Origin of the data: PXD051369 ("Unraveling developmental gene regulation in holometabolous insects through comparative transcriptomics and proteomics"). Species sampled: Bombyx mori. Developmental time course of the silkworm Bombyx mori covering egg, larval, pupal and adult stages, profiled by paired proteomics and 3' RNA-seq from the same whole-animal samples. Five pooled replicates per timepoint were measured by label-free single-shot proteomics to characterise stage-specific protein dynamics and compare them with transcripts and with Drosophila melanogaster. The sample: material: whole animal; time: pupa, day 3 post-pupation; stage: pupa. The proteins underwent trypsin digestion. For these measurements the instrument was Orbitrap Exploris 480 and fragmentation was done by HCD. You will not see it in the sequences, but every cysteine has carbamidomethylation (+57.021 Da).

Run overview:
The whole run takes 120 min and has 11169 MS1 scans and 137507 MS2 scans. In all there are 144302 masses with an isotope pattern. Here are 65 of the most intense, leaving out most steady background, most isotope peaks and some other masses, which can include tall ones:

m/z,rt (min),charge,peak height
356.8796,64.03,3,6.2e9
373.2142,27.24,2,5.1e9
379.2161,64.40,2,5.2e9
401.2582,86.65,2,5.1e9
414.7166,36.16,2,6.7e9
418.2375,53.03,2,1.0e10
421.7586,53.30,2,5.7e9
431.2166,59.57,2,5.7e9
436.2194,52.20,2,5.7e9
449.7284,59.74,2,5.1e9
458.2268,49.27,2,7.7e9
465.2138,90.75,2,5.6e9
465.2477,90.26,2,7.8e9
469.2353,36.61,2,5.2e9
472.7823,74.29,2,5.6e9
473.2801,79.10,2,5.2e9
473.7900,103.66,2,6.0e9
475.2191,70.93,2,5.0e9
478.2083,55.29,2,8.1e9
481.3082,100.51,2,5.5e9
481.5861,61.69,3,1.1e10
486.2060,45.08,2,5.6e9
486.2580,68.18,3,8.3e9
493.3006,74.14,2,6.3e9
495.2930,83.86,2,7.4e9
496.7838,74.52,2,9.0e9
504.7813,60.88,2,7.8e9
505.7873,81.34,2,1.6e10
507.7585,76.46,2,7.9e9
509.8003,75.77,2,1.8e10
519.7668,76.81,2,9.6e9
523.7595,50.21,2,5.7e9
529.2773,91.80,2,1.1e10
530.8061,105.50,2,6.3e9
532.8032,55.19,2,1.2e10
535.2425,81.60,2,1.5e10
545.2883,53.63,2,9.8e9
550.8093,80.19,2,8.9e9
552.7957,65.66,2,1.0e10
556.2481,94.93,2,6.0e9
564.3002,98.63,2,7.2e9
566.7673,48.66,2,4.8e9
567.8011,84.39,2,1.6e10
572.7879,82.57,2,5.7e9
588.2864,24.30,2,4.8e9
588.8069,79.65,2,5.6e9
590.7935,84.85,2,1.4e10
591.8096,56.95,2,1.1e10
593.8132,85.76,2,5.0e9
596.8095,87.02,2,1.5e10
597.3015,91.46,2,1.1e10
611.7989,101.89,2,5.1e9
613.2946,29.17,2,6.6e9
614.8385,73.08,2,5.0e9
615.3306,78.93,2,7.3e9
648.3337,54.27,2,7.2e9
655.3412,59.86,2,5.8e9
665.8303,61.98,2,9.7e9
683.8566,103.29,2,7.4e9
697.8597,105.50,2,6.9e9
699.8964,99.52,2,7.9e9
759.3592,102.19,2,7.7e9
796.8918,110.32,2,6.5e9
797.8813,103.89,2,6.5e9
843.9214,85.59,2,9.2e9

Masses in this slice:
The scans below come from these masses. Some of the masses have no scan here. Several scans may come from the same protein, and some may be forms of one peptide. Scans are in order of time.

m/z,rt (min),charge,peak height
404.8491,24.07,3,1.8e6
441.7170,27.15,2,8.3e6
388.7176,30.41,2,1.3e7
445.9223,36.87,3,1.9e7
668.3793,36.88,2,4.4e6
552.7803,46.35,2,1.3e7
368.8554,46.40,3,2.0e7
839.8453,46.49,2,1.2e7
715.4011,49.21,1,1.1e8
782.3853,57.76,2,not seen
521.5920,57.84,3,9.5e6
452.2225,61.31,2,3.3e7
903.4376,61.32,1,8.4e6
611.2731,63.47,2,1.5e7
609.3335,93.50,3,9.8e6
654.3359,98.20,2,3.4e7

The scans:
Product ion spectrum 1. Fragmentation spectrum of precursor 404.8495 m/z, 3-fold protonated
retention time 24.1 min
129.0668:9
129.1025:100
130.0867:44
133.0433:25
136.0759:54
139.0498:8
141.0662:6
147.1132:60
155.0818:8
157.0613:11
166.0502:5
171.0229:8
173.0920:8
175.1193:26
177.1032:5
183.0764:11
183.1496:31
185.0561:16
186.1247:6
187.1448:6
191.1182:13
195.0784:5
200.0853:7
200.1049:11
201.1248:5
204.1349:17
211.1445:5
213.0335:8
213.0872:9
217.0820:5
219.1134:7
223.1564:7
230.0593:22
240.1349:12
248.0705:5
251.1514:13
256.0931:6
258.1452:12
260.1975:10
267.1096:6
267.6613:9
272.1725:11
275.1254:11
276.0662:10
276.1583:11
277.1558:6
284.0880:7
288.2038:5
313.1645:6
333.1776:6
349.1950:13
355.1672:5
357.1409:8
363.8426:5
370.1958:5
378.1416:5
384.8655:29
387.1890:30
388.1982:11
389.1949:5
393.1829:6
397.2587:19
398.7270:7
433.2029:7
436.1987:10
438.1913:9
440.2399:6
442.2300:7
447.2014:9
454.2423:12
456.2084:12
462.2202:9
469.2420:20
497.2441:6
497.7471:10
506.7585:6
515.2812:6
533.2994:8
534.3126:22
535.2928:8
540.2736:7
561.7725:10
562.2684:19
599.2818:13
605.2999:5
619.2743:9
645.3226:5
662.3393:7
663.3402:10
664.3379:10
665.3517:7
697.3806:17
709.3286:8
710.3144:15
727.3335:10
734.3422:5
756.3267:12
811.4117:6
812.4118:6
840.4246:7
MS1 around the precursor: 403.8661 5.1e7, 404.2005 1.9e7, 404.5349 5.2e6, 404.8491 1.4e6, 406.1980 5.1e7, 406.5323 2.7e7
ID: CDPIQHEEGK
ID confidence: 0.99
From: Uncharacterized protein (A0A8R1WGU3)
Labelled peaks:
129.1025: y1-H2O
130.0867: y1-NH3
133.0433: a1
147.1132: y1
186.1247: y2-H2O
204.1349: y2
248.0705: a2
276.0662: b2
313.1645: y8+++
333.1776: y3
355.1672: y6-H2O++
462.2202: y4
469.2420: y8++
599.2818: y5
709.3286: y6-H2O
710.3144: y6-NH3
727.3335: y6
840.4246: y7

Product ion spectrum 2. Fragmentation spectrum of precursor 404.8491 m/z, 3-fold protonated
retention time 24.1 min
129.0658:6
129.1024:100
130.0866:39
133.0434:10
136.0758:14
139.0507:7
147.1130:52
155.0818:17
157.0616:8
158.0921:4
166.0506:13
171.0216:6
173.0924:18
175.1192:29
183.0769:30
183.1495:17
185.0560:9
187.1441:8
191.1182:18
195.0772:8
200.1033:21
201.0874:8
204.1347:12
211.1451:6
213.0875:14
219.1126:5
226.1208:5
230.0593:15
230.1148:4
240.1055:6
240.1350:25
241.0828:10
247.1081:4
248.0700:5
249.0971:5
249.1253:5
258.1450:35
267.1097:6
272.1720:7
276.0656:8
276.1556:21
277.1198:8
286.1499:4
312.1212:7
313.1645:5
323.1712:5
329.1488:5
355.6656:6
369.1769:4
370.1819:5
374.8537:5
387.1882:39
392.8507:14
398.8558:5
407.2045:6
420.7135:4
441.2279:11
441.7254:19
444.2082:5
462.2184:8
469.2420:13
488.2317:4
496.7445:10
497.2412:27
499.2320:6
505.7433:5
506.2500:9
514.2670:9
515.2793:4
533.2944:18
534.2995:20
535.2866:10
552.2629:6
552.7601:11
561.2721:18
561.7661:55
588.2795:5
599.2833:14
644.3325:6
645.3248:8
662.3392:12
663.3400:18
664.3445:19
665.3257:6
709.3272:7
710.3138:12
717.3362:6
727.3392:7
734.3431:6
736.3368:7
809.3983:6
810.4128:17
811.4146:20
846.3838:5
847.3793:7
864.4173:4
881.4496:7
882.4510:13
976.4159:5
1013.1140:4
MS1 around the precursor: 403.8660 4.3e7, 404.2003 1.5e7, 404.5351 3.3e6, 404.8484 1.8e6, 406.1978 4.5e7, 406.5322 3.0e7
Same precursor as scan 1 and at about the same time. The peaks in common include scan 1's b2, y1, y2, y4, y5, y6, y8++ and y8+++.
ID: CDPIQHEEGK
ID confidence: 0.99
From: Uncharacterized protein (A0A8R1WGU3)
Labelled peaks:
129.1024: y1-H2O
130.0866: y1-NH3
133.0434: a1
147.1130: y1
204.1347: y2
248.0700: a2
276.0656: b2
313.1645: y8+++
420.7135: y7++
444.2082: y4-H2O
462.2184: y4
469.2420: y8++
599.2833: y5
709.3272: y6-H2O
710.3138: y6-NH3
727.3392: y6

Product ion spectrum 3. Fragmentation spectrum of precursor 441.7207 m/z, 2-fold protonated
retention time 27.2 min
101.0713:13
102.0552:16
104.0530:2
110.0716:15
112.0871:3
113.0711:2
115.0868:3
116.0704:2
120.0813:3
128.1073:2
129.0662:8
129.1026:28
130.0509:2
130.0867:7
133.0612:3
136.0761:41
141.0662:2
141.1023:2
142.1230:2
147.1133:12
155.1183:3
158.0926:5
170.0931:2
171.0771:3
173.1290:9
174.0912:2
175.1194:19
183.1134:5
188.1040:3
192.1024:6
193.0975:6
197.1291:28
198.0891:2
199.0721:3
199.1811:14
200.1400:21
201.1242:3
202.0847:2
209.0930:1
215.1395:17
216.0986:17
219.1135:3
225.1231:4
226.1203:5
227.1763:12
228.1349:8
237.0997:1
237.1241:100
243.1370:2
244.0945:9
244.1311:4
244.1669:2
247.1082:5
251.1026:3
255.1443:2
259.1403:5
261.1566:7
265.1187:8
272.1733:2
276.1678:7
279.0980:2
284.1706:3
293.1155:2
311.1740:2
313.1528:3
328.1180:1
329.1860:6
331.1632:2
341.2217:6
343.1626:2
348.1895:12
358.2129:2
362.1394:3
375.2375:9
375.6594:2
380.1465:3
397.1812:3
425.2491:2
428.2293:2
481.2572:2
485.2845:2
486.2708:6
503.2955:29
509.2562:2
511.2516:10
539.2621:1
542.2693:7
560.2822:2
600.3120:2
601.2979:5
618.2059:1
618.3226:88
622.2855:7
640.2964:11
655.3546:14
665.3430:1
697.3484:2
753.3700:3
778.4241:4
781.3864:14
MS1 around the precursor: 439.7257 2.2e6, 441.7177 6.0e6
ID: TYDQVTR
ID confidence: 0.99
From: Uncharacterized protein (A0A8R1WGU3)
Labelled peaks:
101.0713: immonium Q
112.0871: immonium R-NH3
136.0761: immonium Y
158.0926: y1-NH3
173.1290: internal VT-CO
175.1194: y1
183.1134: internal VT-H2O
200.1400: internal QV-CO
201.1242: internal VT
216.0986: internal DQ-CO
228.1349: internal QV
237.1241: a2
244.0945: internal DQ
247.1082: b2-H2O
251.1026: internal YD-CO
259.1403: y2-NH3
265.1187: b2
276.1678: y2
279.0980: internal YD
311.1740: internal QVT-H2O
329.1860: internal QVT
343.1626: internal DQV
358.2129: y3-NH3
362.1394: b3-H2O
375.2375: y3
380.1465: b3
485.2845: y4-H2O
486.2708: y4-NH3
503.2955: y4
600.3120: y5-H2O
601.2979: y5-NH3
618.3226: y5
781.3864: y6

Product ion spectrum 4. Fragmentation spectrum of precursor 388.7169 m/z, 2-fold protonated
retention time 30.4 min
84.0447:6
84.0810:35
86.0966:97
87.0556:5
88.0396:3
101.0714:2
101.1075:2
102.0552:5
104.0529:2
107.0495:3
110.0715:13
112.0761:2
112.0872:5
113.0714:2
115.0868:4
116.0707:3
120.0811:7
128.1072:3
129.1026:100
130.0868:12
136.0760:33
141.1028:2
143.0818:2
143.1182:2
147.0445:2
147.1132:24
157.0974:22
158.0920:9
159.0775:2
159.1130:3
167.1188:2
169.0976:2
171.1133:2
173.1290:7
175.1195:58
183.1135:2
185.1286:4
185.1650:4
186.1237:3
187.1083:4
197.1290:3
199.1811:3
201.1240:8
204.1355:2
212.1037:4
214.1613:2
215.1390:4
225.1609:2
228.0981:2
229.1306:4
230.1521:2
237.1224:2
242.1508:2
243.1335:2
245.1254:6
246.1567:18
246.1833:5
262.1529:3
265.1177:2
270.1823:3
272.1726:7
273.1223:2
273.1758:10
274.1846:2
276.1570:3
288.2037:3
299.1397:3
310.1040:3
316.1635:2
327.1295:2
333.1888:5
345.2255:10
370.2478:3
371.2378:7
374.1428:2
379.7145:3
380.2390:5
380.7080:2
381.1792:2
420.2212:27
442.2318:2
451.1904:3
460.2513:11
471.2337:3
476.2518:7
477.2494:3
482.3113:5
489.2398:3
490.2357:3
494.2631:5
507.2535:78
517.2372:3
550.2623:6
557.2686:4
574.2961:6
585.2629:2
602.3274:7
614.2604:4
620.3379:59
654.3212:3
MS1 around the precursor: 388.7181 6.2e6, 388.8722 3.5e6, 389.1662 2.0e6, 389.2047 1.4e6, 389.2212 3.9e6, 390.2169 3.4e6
ID: GVLSSASR
ID confidence: 0.99
From: Uncharacterized protein (A0A8R1WGU3)
Labelled peaks:
86.0966: immonium L/I
112.0872: immonium R-NH3
129.1026: a2
157.0974: b2
158.0920: y1-NH3
159.0775: internal SA
173.1290: internal LS-CO
175.1195: y1
183.1135: internal LS-H2O
201.1240: internal LS
245.1254: y2-NH3
262.1529: y2
270.1823: b3
316.1635: y3-NH3
333.1888: y3
379.7145: parent-H2O++
420.2212: y4
489.2398: y5-H2O
507.2535: y5
602.3274: y6-H2O
620.3379: y6
Another precursor seems to contribute: KTYTPNDVAR, charge 3, m/z 388.87; its peaks: b2 230.1521, y2 246.1567, y3 345.2255, y4 460.2513, b4 494.2631, y5 574.2961

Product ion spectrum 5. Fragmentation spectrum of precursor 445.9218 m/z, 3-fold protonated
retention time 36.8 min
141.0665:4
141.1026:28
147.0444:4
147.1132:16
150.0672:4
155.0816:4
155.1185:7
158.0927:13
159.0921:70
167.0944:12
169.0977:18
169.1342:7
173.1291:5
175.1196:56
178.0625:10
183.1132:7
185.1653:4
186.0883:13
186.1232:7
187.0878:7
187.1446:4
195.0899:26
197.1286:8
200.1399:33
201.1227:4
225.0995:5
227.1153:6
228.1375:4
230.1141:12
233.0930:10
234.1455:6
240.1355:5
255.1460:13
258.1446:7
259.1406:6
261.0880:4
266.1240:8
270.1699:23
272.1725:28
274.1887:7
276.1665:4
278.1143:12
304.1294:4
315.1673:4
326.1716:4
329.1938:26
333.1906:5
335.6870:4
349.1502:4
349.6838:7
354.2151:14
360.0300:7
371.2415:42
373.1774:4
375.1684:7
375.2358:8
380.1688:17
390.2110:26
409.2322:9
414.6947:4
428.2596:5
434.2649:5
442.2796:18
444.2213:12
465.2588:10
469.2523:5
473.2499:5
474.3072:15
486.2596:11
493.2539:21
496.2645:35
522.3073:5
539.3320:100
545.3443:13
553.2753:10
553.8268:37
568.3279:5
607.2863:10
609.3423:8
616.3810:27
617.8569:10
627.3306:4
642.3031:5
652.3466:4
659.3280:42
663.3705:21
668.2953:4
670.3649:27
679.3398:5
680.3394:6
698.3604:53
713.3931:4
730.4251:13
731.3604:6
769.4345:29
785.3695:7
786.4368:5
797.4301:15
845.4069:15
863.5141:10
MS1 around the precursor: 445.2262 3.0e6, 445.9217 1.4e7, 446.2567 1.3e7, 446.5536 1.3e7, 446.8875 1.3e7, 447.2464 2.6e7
ID: TQSRPGAVPAPVR
ID confidence: 0.99
From: Uncharacterized protein (A0A8R1WGU3)
Labelled peaks:
158.0927: y1-NH3
175.1196: y1
186.1232: y3++
228.1375: internal GAV
230.1141: b2
270.1699: y5++
274.1887: y2
349.6838: b7++
354.2151: y3-NH3
371.2415: y3
390.2110: b8-H2O++
442.2796: y4
469.2523: internal QSRP
473.2499: b4
522.3073: y5-NH3
539.3320: y5
553.2753: b5-NH3
553.8268: y11++
609.3423: y12-NH3++
617.8569: y12++
670.3649: a7
698.3604: b7
769.4345: a8
797.4301: b8
863.5141: y9
Another precursor seems to contribute: GHANIWYSHPR, charge 3, m/z 446.56; its peaks: b2 195.0899, b3 266.1240, y2 272.1725, b4 380.1688, y3 409.2322, b5 493.2539, y4 496.2645, y5 659.3280, y6 845.4069

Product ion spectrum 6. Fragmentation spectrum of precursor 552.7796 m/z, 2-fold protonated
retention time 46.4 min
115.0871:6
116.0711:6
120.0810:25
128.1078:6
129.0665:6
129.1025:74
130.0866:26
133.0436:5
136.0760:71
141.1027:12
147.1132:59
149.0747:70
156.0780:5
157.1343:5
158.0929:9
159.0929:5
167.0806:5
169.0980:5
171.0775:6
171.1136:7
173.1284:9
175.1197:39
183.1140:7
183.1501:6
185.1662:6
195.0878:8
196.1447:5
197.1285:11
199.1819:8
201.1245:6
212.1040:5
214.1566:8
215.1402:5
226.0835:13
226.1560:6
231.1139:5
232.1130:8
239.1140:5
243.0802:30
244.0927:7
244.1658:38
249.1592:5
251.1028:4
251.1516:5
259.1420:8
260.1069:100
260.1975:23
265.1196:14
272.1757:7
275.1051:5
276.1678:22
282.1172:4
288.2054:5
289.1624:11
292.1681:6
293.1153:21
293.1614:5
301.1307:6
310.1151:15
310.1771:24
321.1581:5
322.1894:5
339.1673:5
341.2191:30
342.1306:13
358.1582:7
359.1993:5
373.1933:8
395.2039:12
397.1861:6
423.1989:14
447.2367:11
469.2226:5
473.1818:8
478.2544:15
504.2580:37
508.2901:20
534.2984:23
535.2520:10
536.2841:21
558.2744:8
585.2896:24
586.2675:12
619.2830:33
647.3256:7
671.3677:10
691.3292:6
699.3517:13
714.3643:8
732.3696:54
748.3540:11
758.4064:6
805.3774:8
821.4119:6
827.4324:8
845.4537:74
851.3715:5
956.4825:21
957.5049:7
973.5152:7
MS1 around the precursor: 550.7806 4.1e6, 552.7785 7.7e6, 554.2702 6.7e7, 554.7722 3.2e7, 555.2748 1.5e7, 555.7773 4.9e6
ID: MQIIDGHYK
ID confidence: 0.99
From: Uncharacterized protein (A0A8R1WGU3)
Labelled peaks:
129.1025: y1-H2O
130.0866: y1-NH3
136.0760: immonium Y
147.1132: y1
232.1130: a2
243.0802: b2-NH3
260.1069: b2
292.1681: y2-H2O
310.1151: internal DGH
310.1771: y2
373.1933: b3
423.1989: internal IDGH
447.2367: y3
473.1818: internal DGHY
478.2544: y8-H2O++
504.2580: y4
619.2830: y5
714.3643: y6-H2O
732.3696: y6
845.4537: y7
956.4825: y8-NH3
973.5152: y8

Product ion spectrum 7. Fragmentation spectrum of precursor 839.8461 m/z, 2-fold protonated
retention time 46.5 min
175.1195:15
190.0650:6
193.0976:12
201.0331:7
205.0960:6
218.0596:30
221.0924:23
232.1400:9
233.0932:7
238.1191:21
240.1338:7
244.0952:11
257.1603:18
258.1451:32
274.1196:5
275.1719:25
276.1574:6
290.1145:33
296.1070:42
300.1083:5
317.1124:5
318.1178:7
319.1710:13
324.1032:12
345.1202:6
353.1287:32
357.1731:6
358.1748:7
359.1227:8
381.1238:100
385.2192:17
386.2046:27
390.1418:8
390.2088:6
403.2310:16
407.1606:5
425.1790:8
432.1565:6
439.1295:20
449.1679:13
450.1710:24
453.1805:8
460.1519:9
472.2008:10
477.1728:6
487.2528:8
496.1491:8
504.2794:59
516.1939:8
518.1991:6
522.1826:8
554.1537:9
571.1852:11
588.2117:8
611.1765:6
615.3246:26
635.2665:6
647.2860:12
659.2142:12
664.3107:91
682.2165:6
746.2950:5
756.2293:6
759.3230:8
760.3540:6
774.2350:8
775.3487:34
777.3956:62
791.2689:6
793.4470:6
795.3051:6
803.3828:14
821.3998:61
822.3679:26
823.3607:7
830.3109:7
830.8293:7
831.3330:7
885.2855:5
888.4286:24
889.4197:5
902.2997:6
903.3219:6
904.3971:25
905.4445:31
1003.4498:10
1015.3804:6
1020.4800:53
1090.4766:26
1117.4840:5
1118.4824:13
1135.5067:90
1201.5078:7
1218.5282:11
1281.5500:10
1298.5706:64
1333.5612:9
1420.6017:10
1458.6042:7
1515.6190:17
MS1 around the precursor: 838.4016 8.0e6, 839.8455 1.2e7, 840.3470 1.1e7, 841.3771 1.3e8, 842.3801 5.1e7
ID: YGCYDDQLCTQQK
ID confidence: 0.99
From: Uncharacterized protein (A0A8R1WGU3)
Labelled peaks:
190.0650: internal GC-CO
193.0976: a2
218.0596: internal GC
221.0924: b2
244.0952: internal DQ
257.1603: y2-H2O
258.1451: y2-NH3
275.1719: y2
296.1070: internal CY-CO
324.1032: internal CY
353.1287: a3
358.1748: internal TQQ
359.1227: internal DDQ
381.1238: b3
385.2192: y3-H2O
386.2046: y3-NH3
390.1418: internal CTQ
403.2310: y3
439.1295: internal CYD
487.2528: y4-NH3
496.1491: internal GCYD
504.2794: y4
522.1826: internal YDDQ
554.1537: internal CYDD
647.2860: y5-NH3
659.2142: b5
664.3107: y5
756.2293: b6-H2O
774.2350: b6
777.3956: y6
831.3330: parent-NH3++
888.4286: y7-NH3
902.2997: b7
905.4445: y7
1003.4498: y8-NH3
1015.3804: b8
1020.4800: y8
1118.4824: y9-NH3
1135.5067: y9
1281.5500: y10-NH3
1298.5706: y10
1458.6042: y11
1515.6190: y12

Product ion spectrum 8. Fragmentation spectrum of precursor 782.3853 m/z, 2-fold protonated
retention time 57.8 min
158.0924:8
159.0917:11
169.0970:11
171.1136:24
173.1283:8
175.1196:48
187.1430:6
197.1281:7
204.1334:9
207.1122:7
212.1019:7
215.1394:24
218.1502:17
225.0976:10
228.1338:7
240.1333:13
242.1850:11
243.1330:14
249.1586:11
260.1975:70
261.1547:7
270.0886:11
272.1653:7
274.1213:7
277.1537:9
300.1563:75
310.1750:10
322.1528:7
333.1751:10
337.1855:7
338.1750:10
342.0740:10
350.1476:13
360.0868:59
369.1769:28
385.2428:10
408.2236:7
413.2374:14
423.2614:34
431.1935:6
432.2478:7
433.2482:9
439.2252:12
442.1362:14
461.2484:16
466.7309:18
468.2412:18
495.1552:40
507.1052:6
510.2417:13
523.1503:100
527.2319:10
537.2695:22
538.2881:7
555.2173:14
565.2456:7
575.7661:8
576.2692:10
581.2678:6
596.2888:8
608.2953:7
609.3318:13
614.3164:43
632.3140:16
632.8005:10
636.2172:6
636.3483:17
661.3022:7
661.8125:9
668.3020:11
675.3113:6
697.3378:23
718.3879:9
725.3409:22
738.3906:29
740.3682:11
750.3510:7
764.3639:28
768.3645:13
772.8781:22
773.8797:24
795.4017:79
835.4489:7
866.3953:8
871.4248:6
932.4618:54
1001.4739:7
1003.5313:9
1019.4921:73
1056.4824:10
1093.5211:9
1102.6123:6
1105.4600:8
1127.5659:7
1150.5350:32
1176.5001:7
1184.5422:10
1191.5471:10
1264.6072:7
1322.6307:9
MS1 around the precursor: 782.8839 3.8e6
ID: LGELMSHGEAVTYR picked at isotope +1
ID confidence: 0.99
From: Uncharacterized protein (A0A8R1WGU3)
Labelled peaks:
158.0924: y1-NH3
171.1136: b2
175.1196: y1
272.1653: a3
300.1563: b3
385.2428: a4
413.2374: b4
431.1935: internal GELM
439.2252: y3
466.7309: y8++
510.2417: y9++
538.2881: y4
575.7661: y10++
576.2692: y10++ iso1
609.3318: y5
632.3140: y11++
725.3409: y13++
738.3906: y6
750.3510: b7-H2O
768.3645: b7
772.8781: parent-H2O++
795.4017: y7
932.4618: y8
1001.4739: y9-H2O
1019.4921: y9
1150.5350: y10

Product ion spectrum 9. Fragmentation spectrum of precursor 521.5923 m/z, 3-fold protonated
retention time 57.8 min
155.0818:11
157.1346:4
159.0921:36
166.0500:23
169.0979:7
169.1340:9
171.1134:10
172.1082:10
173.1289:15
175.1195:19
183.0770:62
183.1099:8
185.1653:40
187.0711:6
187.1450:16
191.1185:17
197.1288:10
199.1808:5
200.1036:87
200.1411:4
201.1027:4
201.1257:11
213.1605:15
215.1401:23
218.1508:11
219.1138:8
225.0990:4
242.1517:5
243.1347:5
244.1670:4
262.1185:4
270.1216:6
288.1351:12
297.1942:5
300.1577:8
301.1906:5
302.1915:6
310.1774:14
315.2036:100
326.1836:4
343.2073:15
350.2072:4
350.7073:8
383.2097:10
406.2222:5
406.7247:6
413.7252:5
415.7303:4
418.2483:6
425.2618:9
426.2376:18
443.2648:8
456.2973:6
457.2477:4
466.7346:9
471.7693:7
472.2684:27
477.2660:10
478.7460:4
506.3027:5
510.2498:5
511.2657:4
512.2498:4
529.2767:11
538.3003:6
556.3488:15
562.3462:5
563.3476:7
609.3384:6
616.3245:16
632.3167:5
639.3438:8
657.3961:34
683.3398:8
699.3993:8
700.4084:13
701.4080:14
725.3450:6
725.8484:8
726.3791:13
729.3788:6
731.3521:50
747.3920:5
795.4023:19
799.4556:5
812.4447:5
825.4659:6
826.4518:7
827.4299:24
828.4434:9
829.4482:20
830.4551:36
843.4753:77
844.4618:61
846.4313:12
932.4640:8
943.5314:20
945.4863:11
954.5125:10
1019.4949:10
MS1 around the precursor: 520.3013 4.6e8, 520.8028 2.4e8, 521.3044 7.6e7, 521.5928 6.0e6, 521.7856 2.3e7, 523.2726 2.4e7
ID: LGELMSHGEAVTYR
ID confidence: 0.90
From: Uncharacterized protein (A0A8R1WGU3)
Labelled peaks:
171.1134: b2
175.1195: y1
300.1577: b3
466.7346: y8++
510.2498: y9++
538.3003: y4
609.3384: y5
632.3167: y11++
725.3450: y13++
725.8484: y13++ iso1
795.4023: y7
932.4640: y8
1019.4949: y9
Another precursor seems to contribute: AQWTLQPAK, charge 2, m/z 521.79; its peaks: b2 200.1036, y2 218.1508, y3 315.2036, y4 443.2648, y5 556.3488, y6 657.3961, y7 843.4753

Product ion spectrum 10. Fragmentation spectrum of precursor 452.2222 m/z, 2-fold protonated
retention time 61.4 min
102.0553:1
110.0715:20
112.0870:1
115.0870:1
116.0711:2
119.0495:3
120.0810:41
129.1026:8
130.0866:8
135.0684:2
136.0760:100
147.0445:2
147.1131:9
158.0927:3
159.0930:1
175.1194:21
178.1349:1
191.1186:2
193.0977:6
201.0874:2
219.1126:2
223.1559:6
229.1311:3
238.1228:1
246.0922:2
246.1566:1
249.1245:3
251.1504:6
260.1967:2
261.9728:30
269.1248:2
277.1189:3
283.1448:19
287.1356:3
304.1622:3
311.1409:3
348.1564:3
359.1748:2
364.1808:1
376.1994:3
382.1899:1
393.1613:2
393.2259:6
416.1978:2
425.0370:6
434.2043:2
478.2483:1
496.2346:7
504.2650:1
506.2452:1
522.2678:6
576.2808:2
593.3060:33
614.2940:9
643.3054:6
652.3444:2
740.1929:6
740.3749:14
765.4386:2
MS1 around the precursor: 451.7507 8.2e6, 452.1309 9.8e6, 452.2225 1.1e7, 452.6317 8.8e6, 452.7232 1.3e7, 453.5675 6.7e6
ID: YFAEFAR
ID confidence: 0.98
From: Uncharacterized protein (A0A8R1WGU3)
Labelled peaks:
102.0553: immonium E
112.0870: immonium R-NH3
120.0810: immonium F
136.0760: immonium Y
158.0927: y1-NH3
175.1194: y1
191.1186: internal FA-CO
201.0874: internal AE
219.1126: internal FA
229.1311: y2-NH3
246.1566: y2
249.1245: internal EF-CO
277.1189: internal EF
283.1448: a2
311.1409: b2
348.1564: internal FAE
376.1994: y3-NH3
393.2259: y3
522.2678: y4
576.2808: y5-NH3
593.3060: y5
740.3749: y6
Another precursor seems to contribute: HLMNFLK, charge 2, m/z 451.75; its peaks: y1 147.1131, b2 251.1504, y2 260.1967, b3 382.1899, b4 496.2346, b5 643.3054, y6 765.4386

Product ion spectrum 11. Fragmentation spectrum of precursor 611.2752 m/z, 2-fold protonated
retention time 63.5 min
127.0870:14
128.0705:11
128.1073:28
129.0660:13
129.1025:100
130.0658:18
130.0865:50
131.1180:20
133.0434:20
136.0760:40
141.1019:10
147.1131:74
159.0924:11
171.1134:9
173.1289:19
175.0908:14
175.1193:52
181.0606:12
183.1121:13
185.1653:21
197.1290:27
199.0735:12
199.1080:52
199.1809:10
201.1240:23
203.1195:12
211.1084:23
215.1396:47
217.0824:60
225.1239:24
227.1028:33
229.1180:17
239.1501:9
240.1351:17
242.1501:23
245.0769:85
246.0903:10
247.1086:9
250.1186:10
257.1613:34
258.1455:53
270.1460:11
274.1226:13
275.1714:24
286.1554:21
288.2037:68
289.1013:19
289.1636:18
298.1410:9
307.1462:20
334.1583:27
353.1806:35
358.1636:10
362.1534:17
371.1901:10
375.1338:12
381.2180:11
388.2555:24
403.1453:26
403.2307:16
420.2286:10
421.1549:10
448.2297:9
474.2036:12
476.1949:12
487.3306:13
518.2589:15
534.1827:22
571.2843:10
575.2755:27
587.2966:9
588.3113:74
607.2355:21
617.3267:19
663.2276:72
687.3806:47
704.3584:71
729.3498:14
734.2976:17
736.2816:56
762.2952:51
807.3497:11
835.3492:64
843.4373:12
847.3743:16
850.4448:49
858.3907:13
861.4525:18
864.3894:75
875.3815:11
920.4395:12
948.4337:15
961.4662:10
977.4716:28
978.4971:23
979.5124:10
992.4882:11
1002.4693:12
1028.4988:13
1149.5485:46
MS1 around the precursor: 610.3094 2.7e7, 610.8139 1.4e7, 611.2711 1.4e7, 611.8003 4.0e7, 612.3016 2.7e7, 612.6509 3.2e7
ID: DELCSVDDLR
ID confidence: 0.99
From: Uncharacterized protein (A0A8R1WGU3)
Labelled peaks:
133.0434: immonium C(cam)
175.1193: y1
217.0824: a2
245.0769: b2
288.2037: y2
358.1636: b3
403.2307: y3
518.2589: y4
617.3267: y5
704.3584: y6
864.3894: y7
977.4716: y8

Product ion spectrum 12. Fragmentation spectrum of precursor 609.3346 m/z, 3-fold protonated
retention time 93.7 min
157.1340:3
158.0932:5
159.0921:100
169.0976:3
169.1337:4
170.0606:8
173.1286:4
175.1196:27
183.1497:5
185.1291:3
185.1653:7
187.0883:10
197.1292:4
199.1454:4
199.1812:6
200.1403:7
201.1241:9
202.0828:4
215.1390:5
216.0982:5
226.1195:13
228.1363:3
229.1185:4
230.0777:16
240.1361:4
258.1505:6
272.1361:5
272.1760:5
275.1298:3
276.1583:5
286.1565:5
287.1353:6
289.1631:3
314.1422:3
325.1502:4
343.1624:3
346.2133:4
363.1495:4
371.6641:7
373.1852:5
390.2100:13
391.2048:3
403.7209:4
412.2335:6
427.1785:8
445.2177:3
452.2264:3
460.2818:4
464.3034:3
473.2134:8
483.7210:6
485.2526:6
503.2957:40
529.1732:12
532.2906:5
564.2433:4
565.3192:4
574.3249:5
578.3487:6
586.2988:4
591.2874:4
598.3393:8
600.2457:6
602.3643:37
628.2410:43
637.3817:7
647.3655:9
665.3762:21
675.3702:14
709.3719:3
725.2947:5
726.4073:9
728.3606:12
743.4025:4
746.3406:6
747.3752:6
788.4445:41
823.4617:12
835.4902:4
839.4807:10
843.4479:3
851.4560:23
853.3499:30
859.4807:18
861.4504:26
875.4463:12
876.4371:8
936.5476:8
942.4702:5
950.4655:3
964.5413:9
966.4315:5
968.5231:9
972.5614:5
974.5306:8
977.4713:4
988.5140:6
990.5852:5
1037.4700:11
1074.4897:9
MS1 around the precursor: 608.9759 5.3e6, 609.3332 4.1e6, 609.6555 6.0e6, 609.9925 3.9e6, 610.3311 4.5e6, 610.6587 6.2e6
ID: RPPLNSWIWTNAIEK picked at isotope +1
ID confidence: 0.99
From: Uncharacterized protein (A0A8R1WGU3)
Labelled peaks:
159.0921: immonium W
258.1505: y2-H2O
276.1583: y2
287.1353: internal TNA
460.2818: y4
464.3034: b4
473.2134: internal WTNA
574.3249: y5
578.3487: b5
637.3817: a6
647.3655: b6-H2O
665.3762: b6
675.3702: y6
823.4617: a7
843.4479: y7-H2O
851.4560: b7
861.4504: y7
936.5476: a8
964.5413: b8
974.5306: y8

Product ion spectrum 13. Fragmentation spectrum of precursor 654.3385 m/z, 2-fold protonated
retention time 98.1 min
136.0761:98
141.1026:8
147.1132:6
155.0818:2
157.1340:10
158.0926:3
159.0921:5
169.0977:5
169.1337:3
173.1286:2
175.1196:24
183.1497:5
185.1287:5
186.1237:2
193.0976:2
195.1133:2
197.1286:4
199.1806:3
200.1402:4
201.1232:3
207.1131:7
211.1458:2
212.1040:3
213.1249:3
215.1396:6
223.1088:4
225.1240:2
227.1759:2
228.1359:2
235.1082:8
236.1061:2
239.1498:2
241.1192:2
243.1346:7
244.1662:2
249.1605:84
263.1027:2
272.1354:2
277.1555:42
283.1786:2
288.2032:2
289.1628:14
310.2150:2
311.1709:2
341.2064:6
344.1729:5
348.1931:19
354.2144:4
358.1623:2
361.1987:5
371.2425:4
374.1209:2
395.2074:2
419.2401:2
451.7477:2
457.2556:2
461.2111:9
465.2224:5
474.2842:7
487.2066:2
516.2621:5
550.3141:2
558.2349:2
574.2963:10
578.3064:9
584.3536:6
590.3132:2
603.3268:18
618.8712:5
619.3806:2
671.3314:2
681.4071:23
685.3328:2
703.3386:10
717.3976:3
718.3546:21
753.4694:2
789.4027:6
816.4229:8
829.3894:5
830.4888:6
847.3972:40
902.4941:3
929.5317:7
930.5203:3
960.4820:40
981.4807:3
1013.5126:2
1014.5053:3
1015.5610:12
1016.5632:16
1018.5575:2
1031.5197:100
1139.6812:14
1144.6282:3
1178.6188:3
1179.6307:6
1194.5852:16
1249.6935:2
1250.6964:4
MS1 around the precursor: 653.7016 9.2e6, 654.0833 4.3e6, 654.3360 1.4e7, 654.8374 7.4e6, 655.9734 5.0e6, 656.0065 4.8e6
ID: LYALEDELWR
ID confidence: 0.99
From: Uncharacterized protein (A0A8R1WGU3)
Labelled peaks:
136.0761: immonium Y
157.1340: internal AL-CO
158.0926: y1-NH3
159.0921: immonium W
175.1196: y1
185.1287: internal AL
207.1131: internal YA-CO
215.1396: internal LE-CO
225.1240: internal LE-H2O
235.1082: internal YA
243.1346: internal LE
249.1605: a2
277.1555: b2
344.1729: y2-NH3
348.1931: b3
358.1623: internal LED
361.1987: y2
374.1209: internal EDE
457.2556: y3-NH3
474.2842: y3
487.2066: internal LEDE
516.2621: y8++
603.3268: y4
718.3546: y5
829.3894: y6-H2O
847.3972: y6
960.4820: y7
1013.5126: y8-H2O
1031.5197: y8
1194.5852: y9
Another precursor seems to contribute: VRPISLSFDYVPGGVPVR, charge 3, m/z 653.37; its peaks: y3 371.2425, y6 584.3536, y7 681.4071, b7 753.4694, b9 1015.5610, b10 1178.6188

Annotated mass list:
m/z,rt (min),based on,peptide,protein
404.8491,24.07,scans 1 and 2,CDPIQHEEGK,Uncharacterized protein (A0A8R1WGU3)
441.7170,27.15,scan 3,TYDQVTR,Uncharacterized protein (A0A8R1WGU3)
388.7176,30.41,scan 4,GVLSSASR,Uncharacterized protein (A0A8R1WGU3)
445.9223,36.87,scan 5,TQSRPGAVPAPVR,Uncharacterized protein (A0A8R1WGU3)
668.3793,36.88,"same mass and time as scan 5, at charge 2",TQSRPGAVPAPVR,Uncharacterized protein (A0A8R1WGU3)
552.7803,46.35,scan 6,MQIIDGHYK,Uncharacterized protein (A0A8R1WGU3)
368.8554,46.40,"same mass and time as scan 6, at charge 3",MQIIDGHYK,Uncharacterized protein (A0A8R1WGU3)
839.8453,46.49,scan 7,YGCYDDQLCTQQK,Uncharacterized protein (A0A8R1WGU3)
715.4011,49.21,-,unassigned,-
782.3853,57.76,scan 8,LGELMSHGEAVTYR picked at isotope +1,Uncharacterized protein (A0A8R1WGU3)
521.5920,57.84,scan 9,LGELMSHGEAVTYR,Uncharacterized protein (A0A8R1WGU3)
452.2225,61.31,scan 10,YFAEFAR,Uncharacterized protein (A0A8R1WGU3)
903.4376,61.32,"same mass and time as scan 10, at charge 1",YFAEFAR,Uncharacterized protein (A0A8R1WGU3)
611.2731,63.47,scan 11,DELCSVDDLR,Uncharacterized protein (A0A8R1WGU3)
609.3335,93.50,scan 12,RPPLNSWIWTNAIEK picked at isotope +1,Uncharacterized protein (A0A8R1WGU3)
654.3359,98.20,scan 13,LYALEDELWR,Uncharacterized protein (A0A8R1WGU3)

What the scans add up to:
- Scans 1, 2, 3, 4, 5, 6, 7, 8, 9, 10, 11, 12 and 13: 11 peptides of Uncharacterized protein (A0A8R1WGU3). These scans cover residues 16-25, 28-37, 74-117, 141-154, 233-240, 245-261 and 292-304 of its 640 residues.